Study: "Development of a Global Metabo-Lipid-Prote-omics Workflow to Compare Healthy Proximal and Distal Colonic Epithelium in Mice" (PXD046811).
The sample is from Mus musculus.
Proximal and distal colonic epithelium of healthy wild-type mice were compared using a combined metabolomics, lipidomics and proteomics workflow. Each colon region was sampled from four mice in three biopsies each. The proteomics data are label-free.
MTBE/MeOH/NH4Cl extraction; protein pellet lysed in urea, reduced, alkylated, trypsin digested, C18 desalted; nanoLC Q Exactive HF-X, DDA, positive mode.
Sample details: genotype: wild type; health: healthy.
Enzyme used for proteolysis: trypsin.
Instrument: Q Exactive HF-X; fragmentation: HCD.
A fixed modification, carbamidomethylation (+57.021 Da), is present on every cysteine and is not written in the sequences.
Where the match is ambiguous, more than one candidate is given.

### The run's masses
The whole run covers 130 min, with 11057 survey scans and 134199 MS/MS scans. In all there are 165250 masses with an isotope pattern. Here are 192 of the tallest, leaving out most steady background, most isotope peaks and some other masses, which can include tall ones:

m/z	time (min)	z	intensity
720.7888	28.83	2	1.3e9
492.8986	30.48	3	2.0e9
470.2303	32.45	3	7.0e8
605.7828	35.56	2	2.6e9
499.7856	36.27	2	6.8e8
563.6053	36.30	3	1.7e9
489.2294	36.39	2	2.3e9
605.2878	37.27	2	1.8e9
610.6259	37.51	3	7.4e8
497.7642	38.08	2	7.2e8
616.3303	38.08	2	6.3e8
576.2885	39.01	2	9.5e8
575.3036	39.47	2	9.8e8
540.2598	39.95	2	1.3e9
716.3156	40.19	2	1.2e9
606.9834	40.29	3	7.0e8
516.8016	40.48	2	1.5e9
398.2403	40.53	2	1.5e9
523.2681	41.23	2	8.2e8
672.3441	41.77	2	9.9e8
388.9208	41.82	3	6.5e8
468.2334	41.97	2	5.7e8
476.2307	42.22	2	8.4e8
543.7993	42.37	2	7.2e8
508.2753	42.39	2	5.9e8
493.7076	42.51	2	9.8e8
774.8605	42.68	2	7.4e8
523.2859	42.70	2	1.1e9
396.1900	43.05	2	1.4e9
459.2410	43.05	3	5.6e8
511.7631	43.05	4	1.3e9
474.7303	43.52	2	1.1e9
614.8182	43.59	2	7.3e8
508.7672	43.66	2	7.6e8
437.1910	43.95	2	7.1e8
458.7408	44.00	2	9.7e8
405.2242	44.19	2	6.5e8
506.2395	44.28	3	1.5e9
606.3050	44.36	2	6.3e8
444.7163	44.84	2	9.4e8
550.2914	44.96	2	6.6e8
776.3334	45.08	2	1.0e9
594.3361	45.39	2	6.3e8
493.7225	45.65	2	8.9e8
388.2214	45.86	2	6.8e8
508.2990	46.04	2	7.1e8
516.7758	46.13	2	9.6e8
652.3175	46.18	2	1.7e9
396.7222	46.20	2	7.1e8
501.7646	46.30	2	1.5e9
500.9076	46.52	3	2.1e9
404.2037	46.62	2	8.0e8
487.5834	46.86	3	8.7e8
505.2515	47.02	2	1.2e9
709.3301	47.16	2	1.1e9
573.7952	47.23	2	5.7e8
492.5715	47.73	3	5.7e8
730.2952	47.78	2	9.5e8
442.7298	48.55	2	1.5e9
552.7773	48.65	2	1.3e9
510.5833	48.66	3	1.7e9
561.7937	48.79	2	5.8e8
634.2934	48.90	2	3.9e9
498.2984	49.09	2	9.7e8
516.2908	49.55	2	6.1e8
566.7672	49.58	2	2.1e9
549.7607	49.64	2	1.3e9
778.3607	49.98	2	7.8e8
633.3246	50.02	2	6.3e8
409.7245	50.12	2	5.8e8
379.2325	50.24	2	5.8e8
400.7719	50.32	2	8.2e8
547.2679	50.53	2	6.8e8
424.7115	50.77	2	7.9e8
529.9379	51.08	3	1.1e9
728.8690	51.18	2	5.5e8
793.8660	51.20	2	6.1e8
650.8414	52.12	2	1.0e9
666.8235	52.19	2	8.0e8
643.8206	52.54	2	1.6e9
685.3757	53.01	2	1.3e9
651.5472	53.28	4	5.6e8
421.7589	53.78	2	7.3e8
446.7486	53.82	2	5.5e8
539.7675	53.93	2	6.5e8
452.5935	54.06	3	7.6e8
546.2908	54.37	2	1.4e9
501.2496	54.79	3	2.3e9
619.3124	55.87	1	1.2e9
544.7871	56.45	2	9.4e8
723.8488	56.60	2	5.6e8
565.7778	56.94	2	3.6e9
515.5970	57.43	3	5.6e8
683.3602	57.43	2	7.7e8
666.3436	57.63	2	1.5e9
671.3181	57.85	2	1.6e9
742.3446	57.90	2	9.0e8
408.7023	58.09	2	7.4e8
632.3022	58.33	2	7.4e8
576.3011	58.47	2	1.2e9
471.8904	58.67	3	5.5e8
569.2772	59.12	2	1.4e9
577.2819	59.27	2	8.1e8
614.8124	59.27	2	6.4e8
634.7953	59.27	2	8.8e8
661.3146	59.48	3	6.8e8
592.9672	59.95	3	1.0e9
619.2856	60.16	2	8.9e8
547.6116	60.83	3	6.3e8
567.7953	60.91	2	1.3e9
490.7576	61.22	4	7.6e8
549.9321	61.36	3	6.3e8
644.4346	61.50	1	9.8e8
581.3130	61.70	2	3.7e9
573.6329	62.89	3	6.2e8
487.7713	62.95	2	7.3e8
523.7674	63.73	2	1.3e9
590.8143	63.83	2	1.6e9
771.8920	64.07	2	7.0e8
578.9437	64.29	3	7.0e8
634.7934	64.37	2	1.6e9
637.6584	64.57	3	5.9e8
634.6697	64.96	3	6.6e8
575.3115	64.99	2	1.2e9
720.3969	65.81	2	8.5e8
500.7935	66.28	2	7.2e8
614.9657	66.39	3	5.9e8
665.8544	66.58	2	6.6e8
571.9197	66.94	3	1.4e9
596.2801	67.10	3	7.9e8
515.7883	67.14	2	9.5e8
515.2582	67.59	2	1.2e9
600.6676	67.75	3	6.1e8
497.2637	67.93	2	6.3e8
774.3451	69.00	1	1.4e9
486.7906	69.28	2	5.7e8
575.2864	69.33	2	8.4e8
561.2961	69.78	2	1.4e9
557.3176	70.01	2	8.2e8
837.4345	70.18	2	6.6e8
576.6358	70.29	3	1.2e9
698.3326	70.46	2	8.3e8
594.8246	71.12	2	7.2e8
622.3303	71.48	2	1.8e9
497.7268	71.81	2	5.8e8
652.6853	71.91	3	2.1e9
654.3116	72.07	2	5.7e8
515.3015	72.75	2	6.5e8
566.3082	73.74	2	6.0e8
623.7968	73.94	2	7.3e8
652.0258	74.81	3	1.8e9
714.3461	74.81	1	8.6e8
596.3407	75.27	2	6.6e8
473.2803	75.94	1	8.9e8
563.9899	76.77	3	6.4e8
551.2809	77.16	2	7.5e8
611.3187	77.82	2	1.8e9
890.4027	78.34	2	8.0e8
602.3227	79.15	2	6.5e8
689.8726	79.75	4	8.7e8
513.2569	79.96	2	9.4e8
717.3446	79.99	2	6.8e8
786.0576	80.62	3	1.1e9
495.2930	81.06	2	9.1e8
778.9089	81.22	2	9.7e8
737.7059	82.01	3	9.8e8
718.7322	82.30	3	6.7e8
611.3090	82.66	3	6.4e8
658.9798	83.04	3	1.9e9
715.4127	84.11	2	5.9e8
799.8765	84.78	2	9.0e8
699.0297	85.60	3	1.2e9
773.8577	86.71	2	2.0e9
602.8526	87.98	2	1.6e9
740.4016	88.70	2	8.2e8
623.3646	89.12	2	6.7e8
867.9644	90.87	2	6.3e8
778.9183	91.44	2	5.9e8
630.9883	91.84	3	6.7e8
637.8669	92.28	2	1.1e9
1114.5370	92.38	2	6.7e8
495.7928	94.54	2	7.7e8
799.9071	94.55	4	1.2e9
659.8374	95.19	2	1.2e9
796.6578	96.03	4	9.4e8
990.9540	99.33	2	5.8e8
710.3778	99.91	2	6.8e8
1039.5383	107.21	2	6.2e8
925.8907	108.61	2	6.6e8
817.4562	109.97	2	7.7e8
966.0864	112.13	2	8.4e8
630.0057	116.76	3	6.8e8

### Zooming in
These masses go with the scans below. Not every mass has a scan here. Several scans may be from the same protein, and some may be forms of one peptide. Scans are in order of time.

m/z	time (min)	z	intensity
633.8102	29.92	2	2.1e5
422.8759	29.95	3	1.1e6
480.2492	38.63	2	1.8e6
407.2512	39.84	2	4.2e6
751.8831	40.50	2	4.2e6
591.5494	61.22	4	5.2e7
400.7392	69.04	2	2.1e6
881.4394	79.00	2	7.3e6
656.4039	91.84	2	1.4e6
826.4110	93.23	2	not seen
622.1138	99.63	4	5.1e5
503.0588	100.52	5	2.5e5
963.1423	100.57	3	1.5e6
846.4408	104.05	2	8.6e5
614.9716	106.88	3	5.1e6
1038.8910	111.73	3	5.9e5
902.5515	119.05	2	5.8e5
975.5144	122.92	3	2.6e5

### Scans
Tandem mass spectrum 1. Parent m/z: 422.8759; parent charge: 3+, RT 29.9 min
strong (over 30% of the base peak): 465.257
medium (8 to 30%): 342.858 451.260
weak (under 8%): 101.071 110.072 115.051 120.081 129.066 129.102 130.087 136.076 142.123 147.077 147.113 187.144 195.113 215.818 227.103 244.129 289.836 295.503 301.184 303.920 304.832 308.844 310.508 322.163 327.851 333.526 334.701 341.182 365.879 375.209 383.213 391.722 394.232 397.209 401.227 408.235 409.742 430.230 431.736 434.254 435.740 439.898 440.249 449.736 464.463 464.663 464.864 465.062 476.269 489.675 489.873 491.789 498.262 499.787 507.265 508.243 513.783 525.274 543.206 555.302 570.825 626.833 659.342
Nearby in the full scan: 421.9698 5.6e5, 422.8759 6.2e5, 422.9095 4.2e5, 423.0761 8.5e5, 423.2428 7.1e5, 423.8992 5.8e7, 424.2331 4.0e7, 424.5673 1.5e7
Putative peptide: LEHQYAQSYK
Certainty: 90%
Runners-up: none close
Source protein: Nuclear distribution protein nudE-like 1 (Ndel1, Q9ERR1)
Peak annotations: 101.071 -> immonium Q; 110.072 -> immonium H; 129.102 -> y1-18; 130.087 -> y1-17; 136.076 -> immonium Y; 147.077 -> y2-17^2; 147.113 -> y1; 397.209 -> y3; 507.265 -> y4-18; 508.243 -> b4; 525.274 -> y4

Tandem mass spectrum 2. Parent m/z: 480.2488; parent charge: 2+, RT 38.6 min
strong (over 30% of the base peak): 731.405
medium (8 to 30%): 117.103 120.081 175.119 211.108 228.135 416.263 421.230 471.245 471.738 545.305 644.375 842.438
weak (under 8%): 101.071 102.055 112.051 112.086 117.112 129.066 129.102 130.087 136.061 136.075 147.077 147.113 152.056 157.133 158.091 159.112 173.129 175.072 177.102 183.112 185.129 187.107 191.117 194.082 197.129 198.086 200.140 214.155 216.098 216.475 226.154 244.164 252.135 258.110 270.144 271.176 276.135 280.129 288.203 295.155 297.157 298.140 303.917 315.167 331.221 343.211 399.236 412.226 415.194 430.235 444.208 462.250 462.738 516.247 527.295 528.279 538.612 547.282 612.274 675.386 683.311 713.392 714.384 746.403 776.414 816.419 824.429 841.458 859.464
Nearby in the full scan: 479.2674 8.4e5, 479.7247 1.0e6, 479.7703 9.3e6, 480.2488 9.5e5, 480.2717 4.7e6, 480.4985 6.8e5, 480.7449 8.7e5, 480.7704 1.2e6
Putative peptide: EEREQIR
Certainty: 60%
Runners-up: none close
Peak annotations: 101.071 -> immonium Q; 102.055 -> a1; 112.086 -> immonium R-17; 158.091 -> y1-17; 175.119 -> y1; 271.176 -> y2-17; 288.203 -> y2; 399.236 -> y3-17; 415.194 -> b3; 416.263 -> y3; 471.245 -> precursor-18^2; 471.738 -> precursor-17^2; 527.295 -> y4-18; 528.279 -> y4-17; 545.305 -> y4

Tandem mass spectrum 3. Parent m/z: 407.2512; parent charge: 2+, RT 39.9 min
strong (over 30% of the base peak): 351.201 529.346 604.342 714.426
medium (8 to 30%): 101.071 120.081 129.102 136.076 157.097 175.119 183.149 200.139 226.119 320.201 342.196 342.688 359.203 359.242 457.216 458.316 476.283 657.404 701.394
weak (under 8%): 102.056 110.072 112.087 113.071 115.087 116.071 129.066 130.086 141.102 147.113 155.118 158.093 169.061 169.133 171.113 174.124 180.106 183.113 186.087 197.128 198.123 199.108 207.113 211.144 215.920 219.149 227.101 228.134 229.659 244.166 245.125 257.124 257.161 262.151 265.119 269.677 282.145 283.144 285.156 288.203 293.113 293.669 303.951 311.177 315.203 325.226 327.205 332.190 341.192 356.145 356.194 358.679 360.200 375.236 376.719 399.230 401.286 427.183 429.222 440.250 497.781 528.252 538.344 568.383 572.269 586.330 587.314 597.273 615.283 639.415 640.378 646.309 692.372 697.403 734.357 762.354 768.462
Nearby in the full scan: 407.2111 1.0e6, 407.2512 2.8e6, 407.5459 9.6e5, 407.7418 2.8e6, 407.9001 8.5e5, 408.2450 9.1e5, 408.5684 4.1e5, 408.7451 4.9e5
Putative peptide: VGQAVALR
Certainty: 99%
Runners-up: none close
Source protein: C-terminal-binding protein 1 (Ctbp1, O88712)
Peak annotations: 101.071 -> immonium Q; 112.087 -> immonium R-17; 129.102 -> a2; 157.097 -> b2; 158.093 -> y1-17; 175.119 -> y1; 229.659 -> y4^2; 257.124 -> int GQA; 257.161 -> a3; 285.156 -> b3; 288.203 -> y2; 356.194 -> b4; 359.242 -> y3; 529.346 -> y5; 640.378 -> y6-17; 657.404 -> y6; 697.403 -> y7-17; 714.426 -> y7
Probable second peptide in the scan: RGNEASFVPSR (3+), giving 262.151 -> y2; 359.203 -> y3; 457.216 -> b4; 528.252 -> b5; 615.283 -> b6; 692.372 -> y6; 762.354 -> b7

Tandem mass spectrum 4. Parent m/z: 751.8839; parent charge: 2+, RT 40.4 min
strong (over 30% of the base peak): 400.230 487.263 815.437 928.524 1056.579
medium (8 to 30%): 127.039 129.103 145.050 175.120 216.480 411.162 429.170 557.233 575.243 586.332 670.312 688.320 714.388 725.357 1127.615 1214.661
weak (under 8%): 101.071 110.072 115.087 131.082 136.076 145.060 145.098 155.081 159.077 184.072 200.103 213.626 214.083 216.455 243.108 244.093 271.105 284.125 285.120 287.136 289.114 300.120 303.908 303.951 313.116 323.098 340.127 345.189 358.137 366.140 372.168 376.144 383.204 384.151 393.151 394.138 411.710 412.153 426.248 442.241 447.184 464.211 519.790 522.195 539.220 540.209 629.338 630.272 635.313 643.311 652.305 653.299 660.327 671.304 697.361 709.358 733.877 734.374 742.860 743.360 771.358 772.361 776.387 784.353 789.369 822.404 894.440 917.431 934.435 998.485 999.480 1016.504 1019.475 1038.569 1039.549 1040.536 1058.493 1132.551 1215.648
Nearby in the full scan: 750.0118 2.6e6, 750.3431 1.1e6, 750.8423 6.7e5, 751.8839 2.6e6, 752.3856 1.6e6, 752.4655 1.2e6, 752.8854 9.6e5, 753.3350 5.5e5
Putative peptide: GSGSSAQITQVSPQR
Certainty: 99%
Runners-up: none close
Source protein: Integrin beta-3 (Itgb3, O54890)
Peak annotations: 101.071 -> immonium Q; 131.082 -> int SA-28; 145.060 -> b2; 159.077 -> int SA; 175.120 -> y1; 184.072 -> b3-18; 200.103 -> int AQ; 271.105 -> b4-18; 287.136 -> int SAQ; 289.114 -> b4; 358.137 -> b5-18; 376.144 -> b5; 383.204 -> y3-17; 400.230 -> y3; 429.170 -> b6-18; 447.184 -> b6; 487.263 -> y4; 519.790 -> y9-18^2; 557.233 -> b7-18; 575.243 -> b7; 586.332 -> y5; 660.327 -> a8; 670.312 -> b8-18; 671.304 -> b8-17; 688.320 -> b8; 697.361 -> y6-17; 714.388 -> y6; 743.360 -> precursor-17^2; 771.358 -> b9-18; 789.369 -> b9; 815.437 -> y7; 917.431 -> b10; 928.524 -> y8; 998.485 -> b11-18; 999.480 -> b11-17; 1016.504 -> b11; 1038.569 -> y9-18; 1039.549 -> y9-17; 1056.579 -> y9; 1127.615 -> y10; 1214.661 -> y11

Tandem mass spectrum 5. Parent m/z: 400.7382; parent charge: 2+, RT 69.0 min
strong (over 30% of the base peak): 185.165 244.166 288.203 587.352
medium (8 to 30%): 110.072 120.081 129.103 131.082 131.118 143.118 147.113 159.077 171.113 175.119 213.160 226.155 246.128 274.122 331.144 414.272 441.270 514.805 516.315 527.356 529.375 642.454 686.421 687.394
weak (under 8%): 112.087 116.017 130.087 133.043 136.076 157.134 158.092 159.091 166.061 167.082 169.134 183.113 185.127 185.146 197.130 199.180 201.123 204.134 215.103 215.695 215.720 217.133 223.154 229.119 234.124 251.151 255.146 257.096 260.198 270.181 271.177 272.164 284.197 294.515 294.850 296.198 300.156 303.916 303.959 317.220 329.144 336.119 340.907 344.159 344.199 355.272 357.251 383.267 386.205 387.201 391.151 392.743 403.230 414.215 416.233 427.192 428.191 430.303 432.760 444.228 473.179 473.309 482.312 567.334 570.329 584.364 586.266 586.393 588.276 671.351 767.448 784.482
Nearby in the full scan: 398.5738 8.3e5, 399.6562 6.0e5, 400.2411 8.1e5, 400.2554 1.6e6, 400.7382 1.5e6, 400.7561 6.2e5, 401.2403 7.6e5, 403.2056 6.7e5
Putative peptide: LCIGIPK
Certainty: 99%
Runners-up: none close
Source protein: Glutamyl-tRNA(Gln) amidotransferase subunit A, mitochondrial (Qrsl1, Q9CZN8)
Peak annotations: 129.103 -> y1-18; 130.087 -> y1-17; 133.043 -> immonium C(cam); 147.113 -> y1; 226.155 -> y2-18; 244.166 -> y2; 246.128 -> a2; 274.122 -> b2; 344.199 -> y6^2; 357.251 -> y3; 414.272 -> y4; 416.233 -> a4; 444.228 -> b4; 527.356 -> y5; 687.394 -> y6

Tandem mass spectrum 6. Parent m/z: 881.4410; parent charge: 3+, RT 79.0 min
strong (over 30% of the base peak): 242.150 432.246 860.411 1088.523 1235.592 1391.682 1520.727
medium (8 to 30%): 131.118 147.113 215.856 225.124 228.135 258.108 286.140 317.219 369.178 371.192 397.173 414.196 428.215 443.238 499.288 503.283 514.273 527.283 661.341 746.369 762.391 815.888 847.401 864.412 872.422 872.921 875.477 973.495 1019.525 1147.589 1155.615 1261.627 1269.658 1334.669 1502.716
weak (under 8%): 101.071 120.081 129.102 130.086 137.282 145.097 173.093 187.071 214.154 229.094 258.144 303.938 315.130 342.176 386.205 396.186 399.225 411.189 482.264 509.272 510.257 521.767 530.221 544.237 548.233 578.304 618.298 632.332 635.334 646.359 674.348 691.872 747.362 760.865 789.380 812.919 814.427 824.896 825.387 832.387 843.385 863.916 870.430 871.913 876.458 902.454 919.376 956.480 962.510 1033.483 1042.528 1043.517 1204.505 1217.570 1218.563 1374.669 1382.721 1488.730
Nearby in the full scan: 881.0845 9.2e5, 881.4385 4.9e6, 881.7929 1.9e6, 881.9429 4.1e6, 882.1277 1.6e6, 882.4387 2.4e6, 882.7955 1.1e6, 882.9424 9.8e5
Putative peptide: no reliable match

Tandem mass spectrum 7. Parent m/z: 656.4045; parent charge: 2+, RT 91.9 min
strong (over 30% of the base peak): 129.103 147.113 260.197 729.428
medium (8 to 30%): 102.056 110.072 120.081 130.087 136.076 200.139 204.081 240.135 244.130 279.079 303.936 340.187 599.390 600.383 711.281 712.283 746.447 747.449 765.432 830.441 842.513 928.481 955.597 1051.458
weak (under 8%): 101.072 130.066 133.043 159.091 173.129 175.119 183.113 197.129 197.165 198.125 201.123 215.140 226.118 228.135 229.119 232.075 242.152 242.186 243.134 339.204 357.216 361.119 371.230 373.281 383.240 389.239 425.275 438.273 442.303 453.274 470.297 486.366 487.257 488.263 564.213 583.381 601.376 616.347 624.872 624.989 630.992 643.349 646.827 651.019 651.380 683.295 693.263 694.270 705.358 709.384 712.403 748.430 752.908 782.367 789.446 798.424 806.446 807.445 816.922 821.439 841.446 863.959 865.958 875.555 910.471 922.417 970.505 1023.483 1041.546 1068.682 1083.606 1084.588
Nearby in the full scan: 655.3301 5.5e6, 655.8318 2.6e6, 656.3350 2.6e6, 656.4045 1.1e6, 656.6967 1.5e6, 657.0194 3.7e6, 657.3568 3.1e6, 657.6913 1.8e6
Putative peptide: DKLLLPLRDTK
Certainty: 99%
Runners-up: none close
Source protein: AF4/FMR2 family member 1 (Aff1, O88573)
Peak annotations: 129.103 -> y1-18; 130.087 -> y1-17; 147.113 -> y1; 226.118 -> b2-18; 244.130 -> b2; 339.204 -> b3-18; 340.187 -> b3-17; 357.216 -> b3; 442.303 -> a4; 453.274 -> b4-17; 470.297 -> b4; 583.381 -> b5; 712.403 -> y6-17; 729.428 -> y6; 842.513 -> y7; 955.597 -> y8; 1068.682 -> y9
Probable second peptide in the scan: KIFYVNYLSELSEHVK (3+), giving 242.186 -> b2; 383.240 -> y3; 765.432 -> b6; 841.446 -> y7; 928.481 -> y8

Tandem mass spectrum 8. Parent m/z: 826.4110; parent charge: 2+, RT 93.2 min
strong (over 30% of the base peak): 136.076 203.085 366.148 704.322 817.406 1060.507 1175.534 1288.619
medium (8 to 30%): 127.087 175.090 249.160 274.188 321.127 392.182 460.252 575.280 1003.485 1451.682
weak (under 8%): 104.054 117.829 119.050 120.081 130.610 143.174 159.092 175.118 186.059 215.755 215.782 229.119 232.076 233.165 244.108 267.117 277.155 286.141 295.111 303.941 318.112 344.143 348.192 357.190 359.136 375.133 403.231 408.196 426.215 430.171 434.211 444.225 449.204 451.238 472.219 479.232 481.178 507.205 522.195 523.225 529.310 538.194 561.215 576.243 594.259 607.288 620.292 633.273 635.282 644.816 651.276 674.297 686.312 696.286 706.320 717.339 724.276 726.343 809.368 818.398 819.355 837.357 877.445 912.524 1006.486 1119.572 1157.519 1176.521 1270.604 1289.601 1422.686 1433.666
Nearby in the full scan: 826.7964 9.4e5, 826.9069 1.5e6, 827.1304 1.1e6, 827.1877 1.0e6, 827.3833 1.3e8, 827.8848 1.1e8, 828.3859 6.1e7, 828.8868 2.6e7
Putative peptide: none found
Several fragments fit a peptide of similar m/z: AMYIDGWIEDGEVR (2+), giving 175.118 -> y1; 203.085 -> b2; 274.188 -> y2; 366.148 -> b3; 403.231 -> y3; 460.252 -> y4; 479.232 -> b4; 575.280 -> y5; 594.259 -> b5; 651.276 -> b6; 704.322 -> y6; 817.406 -> y7; 837.357 -> b7; 1003.485 -> y8; 1060.507 -> y9; 1175.534 -> y10; 1288.619 -> y11; 1451.682 -> y12

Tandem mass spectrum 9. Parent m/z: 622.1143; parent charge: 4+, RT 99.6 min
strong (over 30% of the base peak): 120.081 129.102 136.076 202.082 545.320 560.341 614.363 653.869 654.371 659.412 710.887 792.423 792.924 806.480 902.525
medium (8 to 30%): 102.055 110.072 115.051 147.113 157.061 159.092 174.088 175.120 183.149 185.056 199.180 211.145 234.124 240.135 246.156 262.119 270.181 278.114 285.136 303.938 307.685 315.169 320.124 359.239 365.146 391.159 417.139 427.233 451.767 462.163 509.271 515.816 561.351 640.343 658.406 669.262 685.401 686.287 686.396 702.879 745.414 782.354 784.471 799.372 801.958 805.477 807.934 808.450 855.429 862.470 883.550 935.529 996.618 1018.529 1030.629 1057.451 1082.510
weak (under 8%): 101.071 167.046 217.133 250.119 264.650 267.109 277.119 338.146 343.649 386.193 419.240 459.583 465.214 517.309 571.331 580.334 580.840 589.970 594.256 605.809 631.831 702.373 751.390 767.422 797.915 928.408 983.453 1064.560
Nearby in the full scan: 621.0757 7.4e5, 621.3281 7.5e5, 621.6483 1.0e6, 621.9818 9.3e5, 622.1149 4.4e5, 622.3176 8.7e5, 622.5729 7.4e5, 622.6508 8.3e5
Putative peptide: EHALASLGKPFQPLLVVAPTQLR
Certainty: 99%
Runners-up: none close
Source protein: Zinc phosphodiesterase ELAC protein 2 (Elac2, Q80Y81)
Peak annotations: 101.071 -> immonium Q; 102.055 -> a1; 110.072 -> immonium H; 120.081 -> immonium F; 175.120 -> y1; 267.109 -> b2; 270.181 -> int VVA; 307.685 -> y5^2; 338.146 -> b3; 427.233 -> b12^3; 459.583 -> b13^3; 517.309 -> y4; 614.363 -> y5; 631.831 -> b12-17^2; 640.343 -> b12^2; 685.401 -> y6; 745.414 -> b14^2; 784.471 -> y7; 801.958 -> b15^2; 996.618 -> y9
Probable second peptide in the scan: QYHQEIEEFVSNLVK (3+), giving 147.113 -> y1; 560.341 -> y5; 659.412 -> y6; 686.287 -> b5; 799.372 -> b6; 806.480 -> y7; 1064.560 -> y9

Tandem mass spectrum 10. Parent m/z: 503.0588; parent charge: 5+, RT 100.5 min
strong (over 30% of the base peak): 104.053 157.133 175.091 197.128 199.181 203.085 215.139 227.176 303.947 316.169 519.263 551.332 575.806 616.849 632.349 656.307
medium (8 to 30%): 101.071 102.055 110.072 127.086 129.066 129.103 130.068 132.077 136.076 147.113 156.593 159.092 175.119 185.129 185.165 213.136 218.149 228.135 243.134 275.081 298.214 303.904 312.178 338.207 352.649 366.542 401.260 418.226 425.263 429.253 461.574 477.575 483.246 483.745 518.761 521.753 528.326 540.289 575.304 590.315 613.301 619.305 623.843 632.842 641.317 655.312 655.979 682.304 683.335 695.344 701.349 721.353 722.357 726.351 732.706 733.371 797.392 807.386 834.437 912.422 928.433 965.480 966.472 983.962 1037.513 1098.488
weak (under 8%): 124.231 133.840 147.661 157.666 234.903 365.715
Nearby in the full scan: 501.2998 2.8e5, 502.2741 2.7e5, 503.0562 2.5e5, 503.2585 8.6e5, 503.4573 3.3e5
Putative peptide: MALLVQELLHHQWDAADDIHR
Certainty: 99%
Runners-up: none close
Source protein: Steroid receptor RNA activator 1 (Sra1, Q80VJ2)
Peak annotations: 101.071 -> immonium Q; 102.055 -> immonium E; 104.053 -> immonium M; 110.072 -> immonium H; 156.593 -> y2^2; 159.092 -> immonium W; 175.091 -> a2; 175.119 -> y1; 203.085 -> b2; 213.136 -> y3^2; 298.214 -> int ALL; 312.178 -> y2; 316.169 -> b3; 401.260 -> a4; 425.263 -> y3; 429.253 -> b4; 528.326 -> b5; 540.289 -> y4; 619.305 -> y15^3; 655.312 -> y5; 682.304 -> y11^2; 726.351 -> y6; 732.706 -> y18^3; 797.392 -> y7; 807.386 -> y13^2; 912.422 -> y8; 928.433 -> y15^2; 983.962 -> y16-17^2; 1098.488 -> y9
Probable second peptide in the scan: EILLAMLMADKEK (3+), giving 147.113 -> y1; 243.134 -> b2; 590.315 -> y5; 721.353 -> y6; 834.437 -> y7; 965.480 -> y8

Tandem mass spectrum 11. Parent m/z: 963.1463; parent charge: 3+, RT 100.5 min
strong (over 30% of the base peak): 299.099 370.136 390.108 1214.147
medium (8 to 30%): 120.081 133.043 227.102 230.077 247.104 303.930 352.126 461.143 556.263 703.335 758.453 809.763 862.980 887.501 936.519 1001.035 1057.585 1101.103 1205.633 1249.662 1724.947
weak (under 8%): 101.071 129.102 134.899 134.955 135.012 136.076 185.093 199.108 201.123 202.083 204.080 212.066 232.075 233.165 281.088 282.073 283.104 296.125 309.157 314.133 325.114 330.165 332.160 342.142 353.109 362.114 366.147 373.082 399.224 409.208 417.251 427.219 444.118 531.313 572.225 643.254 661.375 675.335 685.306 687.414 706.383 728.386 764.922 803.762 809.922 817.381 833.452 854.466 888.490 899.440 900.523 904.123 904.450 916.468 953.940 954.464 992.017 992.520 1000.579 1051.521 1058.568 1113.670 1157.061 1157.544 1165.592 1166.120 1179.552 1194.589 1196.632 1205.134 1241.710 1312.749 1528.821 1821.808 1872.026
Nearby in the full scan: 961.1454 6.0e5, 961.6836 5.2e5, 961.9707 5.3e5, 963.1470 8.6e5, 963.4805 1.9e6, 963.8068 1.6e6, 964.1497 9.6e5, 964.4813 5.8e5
Putative peptide: DNCAPESIEFPVSEAQILEARPLSSK
Certainty: 99%
Runners-up: none close
Source protein: Integrin beta-3 (Itgb3, O54890)
Peak annotations: 101.071 -> immonium Q; 120.081 -> immonium F; 129.102 -> y1-18; 133.043 -> immonium C(cam); 199.108 -> int PE-28; 201.123 -> int SI; 202.083 -> a2; 204.080 -> int CA-28; 212.066 -> b2-18; 227.102 -> int PE; 230.077 -> b2; 232.075 -> int CA; 296.125 -> int PES-18; 314.133 -> int PES; 330.165 -> int ESI; 362.114 -> a3; 373.082 -> b3-17; 390.108 -> b3; 427.219 -> int PESI; 444.118 -> b4-17; 461.143 -> b4; 531.313 -> y5; 556.263 -> int PESIE; 687.414 -> y6; 703.335 -> int PESIEF; 758.453 -> y7; 764.922 -> y14^2; 854.466 -> y16-17^2; 862.980 -> y16^2; 887.501 -> y8; 936.519 -> y17^2; 992.017 -> y18-18^2; 992.520 -> y18-17^2; 1000.579 -> y9; 1001.035 -> y18^2; 1057.585 -> y19^2; 1101.103 -> y20^2; 1113.670 -> y10; 1205.134 -> y22-18^2; 1205.633 -> y22-17^2; 1214.147 -> y22^2; 1241.710 -> y11; 1249.662 -> y23^2; 1312.749 -> y12; 1528.821 -> y14; 1724.947 -> y16; 1872.026 -> y17

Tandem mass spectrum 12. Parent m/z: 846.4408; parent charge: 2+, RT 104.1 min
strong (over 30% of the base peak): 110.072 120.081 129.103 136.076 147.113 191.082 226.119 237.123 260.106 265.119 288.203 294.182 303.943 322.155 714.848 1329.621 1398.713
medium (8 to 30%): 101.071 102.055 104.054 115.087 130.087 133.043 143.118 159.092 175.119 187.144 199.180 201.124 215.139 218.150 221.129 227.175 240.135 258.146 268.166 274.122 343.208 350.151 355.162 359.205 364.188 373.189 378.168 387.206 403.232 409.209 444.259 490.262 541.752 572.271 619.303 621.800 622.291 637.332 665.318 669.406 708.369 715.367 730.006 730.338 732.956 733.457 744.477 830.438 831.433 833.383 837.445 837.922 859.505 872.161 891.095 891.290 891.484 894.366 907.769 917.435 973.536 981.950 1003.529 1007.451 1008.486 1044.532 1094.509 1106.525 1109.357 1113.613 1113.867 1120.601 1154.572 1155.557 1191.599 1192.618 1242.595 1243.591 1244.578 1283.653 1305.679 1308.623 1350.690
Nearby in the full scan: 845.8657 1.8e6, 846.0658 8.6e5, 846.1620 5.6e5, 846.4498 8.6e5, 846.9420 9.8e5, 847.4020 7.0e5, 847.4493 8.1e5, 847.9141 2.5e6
Putative peptide: RFITLIDNFYDFK
Certainty: 99%
Runners-up: none close
Source protein: AFG1-like ATPase (Afg1l, Q3V384)
Peak annotations: 120.081 -> immonium F; 129.103 -> y1-18; 130.087 -> y1-17; 136.076 -> immonium Y; 147.113 -> y1; 294.182 -> y2; 409.209 -> y3; 572.271 -> y4; 744.477 -> b6; 833.383 -> y6; 837.445 -> precursor-18^2; 837.922 -> precursor-17^2; 859.505 -> b7; 973.536 -> b8; 1120.601 -> b9; 1398.713 -> b11

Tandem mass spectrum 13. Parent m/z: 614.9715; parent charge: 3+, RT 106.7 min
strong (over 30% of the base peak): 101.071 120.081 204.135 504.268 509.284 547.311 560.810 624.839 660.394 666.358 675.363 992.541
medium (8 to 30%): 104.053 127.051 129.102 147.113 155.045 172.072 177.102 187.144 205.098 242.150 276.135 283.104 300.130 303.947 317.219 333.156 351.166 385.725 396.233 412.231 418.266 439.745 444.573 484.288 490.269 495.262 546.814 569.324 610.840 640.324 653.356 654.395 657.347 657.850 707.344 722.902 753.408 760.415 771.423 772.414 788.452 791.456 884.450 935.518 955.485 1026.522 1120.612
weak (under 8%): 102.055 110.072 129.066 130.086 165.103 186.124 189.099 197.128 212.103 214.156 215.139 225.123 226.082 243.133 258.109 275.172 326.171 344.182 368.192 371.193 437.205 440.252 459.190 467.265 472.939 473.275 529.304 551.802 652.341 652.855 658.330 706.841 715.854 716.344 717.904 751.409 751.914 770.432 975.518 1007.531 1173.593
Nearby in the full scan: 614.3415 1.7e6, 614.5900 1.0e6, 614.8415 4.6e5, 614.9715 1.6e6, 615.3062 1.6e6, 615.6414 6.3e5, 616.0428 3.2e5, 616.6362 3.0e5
Putative peptide: GNQLQEFAAMLMPHQK
Certainty: 99%
Runners-up: none close
Source protein: COP9 signalosome complex subunit 4 (Cops4, O88544)
Peak annotations: 101.071 -> immonium Q; 102.055 -> immonium E; 104.053 -> immonium M; 110.072 -> immonium H; 120.081 -> immonium F; 129.102 -> y1-18; 130.086 -> y1-17; 147.113 -> y1; 155.045 -> b2-17; 172.072 -> b2; 275.172 -> y2; 283.104 -> b3-17; 300.130 -> b3; 371.193 -> int LQE; 412.231 -> y3; 509.284 -> y4; 640.324 -> y5; 706.841 -> y12-18^2; 707.344 -> y12-17^2; 715.854 -> y12^2; 753.408 -> y6; 884.450 -> y7; 955.485 -> y8; 1026.522 -> y9; 1173.593 -> y10

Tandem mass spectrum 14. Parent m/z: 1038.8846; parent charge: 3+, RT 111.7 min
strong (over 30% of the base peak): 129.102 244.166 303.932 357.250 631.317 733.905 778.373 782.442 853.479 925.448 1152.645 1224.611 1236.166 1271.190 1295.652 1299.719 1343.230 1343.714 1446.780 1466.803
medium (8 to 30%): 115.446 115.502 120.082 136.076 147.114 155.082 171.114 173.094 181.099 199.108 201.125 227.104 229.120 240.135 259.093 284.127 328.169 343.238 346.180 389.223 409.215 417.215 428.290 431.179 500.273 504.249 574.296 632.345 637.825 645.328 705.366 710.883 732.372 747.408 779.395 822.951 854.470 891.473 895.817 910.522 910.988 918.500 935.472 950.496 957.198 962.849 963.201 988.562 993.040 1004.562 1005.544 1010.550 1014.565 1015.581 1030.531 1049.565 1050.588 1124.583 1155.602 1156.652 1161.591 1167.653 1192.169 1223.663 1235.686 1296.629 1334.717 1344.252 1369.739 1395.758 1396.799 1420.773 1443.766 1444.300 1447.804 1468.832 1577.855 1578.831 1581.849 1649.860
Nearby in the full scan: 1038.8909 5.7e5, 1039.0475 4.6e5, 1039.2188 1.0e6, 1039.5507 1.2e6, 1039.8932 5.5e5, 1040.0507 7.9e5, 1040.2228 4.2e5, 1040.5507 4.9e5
Putative peptide: LDPTFASATLLFQKDPPANVQLFQEVPK
Certainty: 90%
Runners-up: none close
Source protein: Xanthine dehydrogenase/oxidase (Xdh, Q00519)
Peak annotations: 120.082 -> immonium F; 129.102 -> y1-18; 147.114 -> y1; 201.125 -> a2; 229.120 -> b2; 244.166 -> y2; 328.169 -> int PTF-18; 343.238 -> y3; 346.180 -> int PTF; 389.223 -> int LFQ; 409.215 -> b4-18; 417.215 -> int PTFA; 504.249 -> int FQEV; 574.296 -> b5; 645.328 -> b6; 732.372 -> b7; 733.905 -> y13^2; 747.408 -> y6; 910.988 -> y16-17^2; 988.562 -> y8; 993.040 -> y17^2; 1005.544 -> b19-18^2; 1049.565 -> y18^2; 1156.652 -> y20^2; 1192.169 -> y21^2; 1235.686 -> y22^2; 1271.190 -> y23^2; 1369.739 -> y12; 1443.766 -> y26^2; 1466.803 -> y13; 1581.849 -> y14

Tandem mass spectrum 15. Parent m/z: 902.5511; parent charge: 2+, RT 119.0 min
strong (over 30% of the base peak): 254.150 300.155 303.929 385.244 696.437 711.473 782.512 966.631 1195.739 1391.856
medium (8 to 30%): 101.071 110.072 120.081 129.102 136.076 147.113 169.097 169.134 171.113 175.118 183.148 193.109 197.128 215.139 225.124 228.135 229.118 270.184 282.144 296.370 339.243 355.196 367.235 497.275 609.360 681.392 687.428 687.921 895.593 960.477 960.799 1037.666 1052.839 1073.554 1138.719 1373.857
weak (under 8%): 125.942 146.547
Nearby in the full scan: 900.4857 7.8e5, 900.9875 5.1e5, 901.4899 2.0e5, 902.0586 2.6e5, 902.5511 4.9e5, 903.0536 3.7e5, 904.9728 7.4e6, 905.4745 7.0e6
Putative peptide: ELGLPVGTAAIAPIIAAVK
Certainty: 99%
Runners-up: none close
Source protein: Zinc phosphodiesterase ELAC protein 2 (Elac2, Q80Y81)
Peak annotations: 129.102 -> y1-18; 147.113 -> y1; 169.097 -> int AP; 169.134 -> int PV-28; 171.113 -> int LG; 197.128 -> int PV; 215.139 -> a2; 225.124 -> b2-18; 254.150 -> int PVG; 282.144 -> b3-18; 300.155 -> b3; 355.196 -> int PVGT; 367.235 -> int GLPV; 609.360 -> b6; 687.428 -> y15-18^2; 687.921 -> y15-17^2; 696.437 -> y15^2; 711.473 -> y7; 782.512 -> y8; 895.593 -> y9; 966.631 -> y10; 1037.666 -> y11; 1138.719 -> y12; 1195.739 -> y13; 1373.857 -> y15-18; 1391.856 -> y15

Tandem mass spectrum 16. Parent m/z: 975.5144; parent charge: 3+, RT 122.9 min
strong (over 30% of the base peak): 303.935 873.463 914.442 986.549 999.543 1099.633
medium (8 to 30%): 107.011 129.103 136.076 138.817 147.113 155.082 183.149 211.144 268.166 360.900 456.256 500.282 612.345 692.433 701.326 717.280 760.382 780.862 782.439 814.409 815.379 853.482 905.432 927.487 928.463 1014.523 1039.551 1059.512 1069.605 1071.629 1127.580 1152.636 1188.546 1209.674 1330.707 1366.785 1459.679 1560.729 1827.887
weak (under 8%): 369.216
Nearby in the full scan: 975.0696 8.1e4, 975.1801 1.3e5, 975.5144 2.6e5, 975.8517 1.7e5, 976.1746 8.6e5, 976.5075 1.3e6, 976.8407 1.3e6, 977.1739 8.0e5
Putative peptide: TDLKQGLSGVPILSEEELSLLDEFYK with an M+1 precursor
Certainty: 90%
Runners-up: none close
Source protein: Caprin-1 (Caprin1, Q60865)
Peak annotations: 129.103 -> y1-18; 136.076 -> immonium Y; 147.113 -> y1; 500.282 -> b10^2; 701.326 -> y5; 814.409 -> y6; 927.487 -> y7; 999.543 -> b10; 1014.523 -> y8; 1127.580 -> y9; 1209.674 -> b12

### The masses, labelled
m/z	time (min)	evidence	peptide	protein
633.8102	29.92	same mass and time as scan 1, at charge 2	LEHQYAQSYK	Ndel1
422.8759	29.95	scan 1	LEHQYAQSYK	Ndel1
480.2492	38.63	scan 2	EEREQIR (uncertain)	-
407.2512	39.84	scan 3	VGQAVALR	Ctbp1
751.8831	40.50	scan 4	GSGSSAQITQVSPQR	Itgb3
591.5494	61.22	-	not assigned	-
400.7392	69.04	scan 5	LCIGIPK	Qrsl1
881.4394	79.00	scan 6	not assigned	-
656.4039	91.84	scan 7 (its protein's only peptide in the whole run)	DKLLLPLRDTK	Aff1 (rests on one peptide)
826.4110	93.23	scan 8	not assigned	-
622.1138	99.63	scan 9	EHALASLGKPFQPLLVVAPTQLR	Elac2
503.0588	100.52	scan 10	MALLVQELLHHQWDAADDIHR	Sra1
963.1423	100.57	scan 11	DNCAPESIEFPVSEAQILEARPLSSK	Itgb3
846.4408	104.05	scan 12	RFITLIDNFYDFK	Afg1l
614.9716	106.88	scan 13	GNQLQEFAAMLMPHQK	Cops4
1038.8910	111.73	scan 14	LDPTFASATLLFQKDPPANVQLFQEVPK	Xdh
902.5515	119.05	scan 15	ELGLPVGTAAIAPIIAAVK	Elac2
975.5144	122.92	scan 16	TDLKQGLSGVPILSEEELSLLDEFYK with an M+1 precursor	Caprin1

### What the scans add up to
- Scans 4 and 11: 2 peptides of Integrin beta-3 (Itgb3, O54890). These scans cover residues 72-112 of its 787 residues.
- Scans 9 and 15: 2 peptides of Zinc phosphodiesterase ELAC protein 2 (Elac2, Q80Y81). These scans cover residues 257-275 and 559-581 of its 831 residues.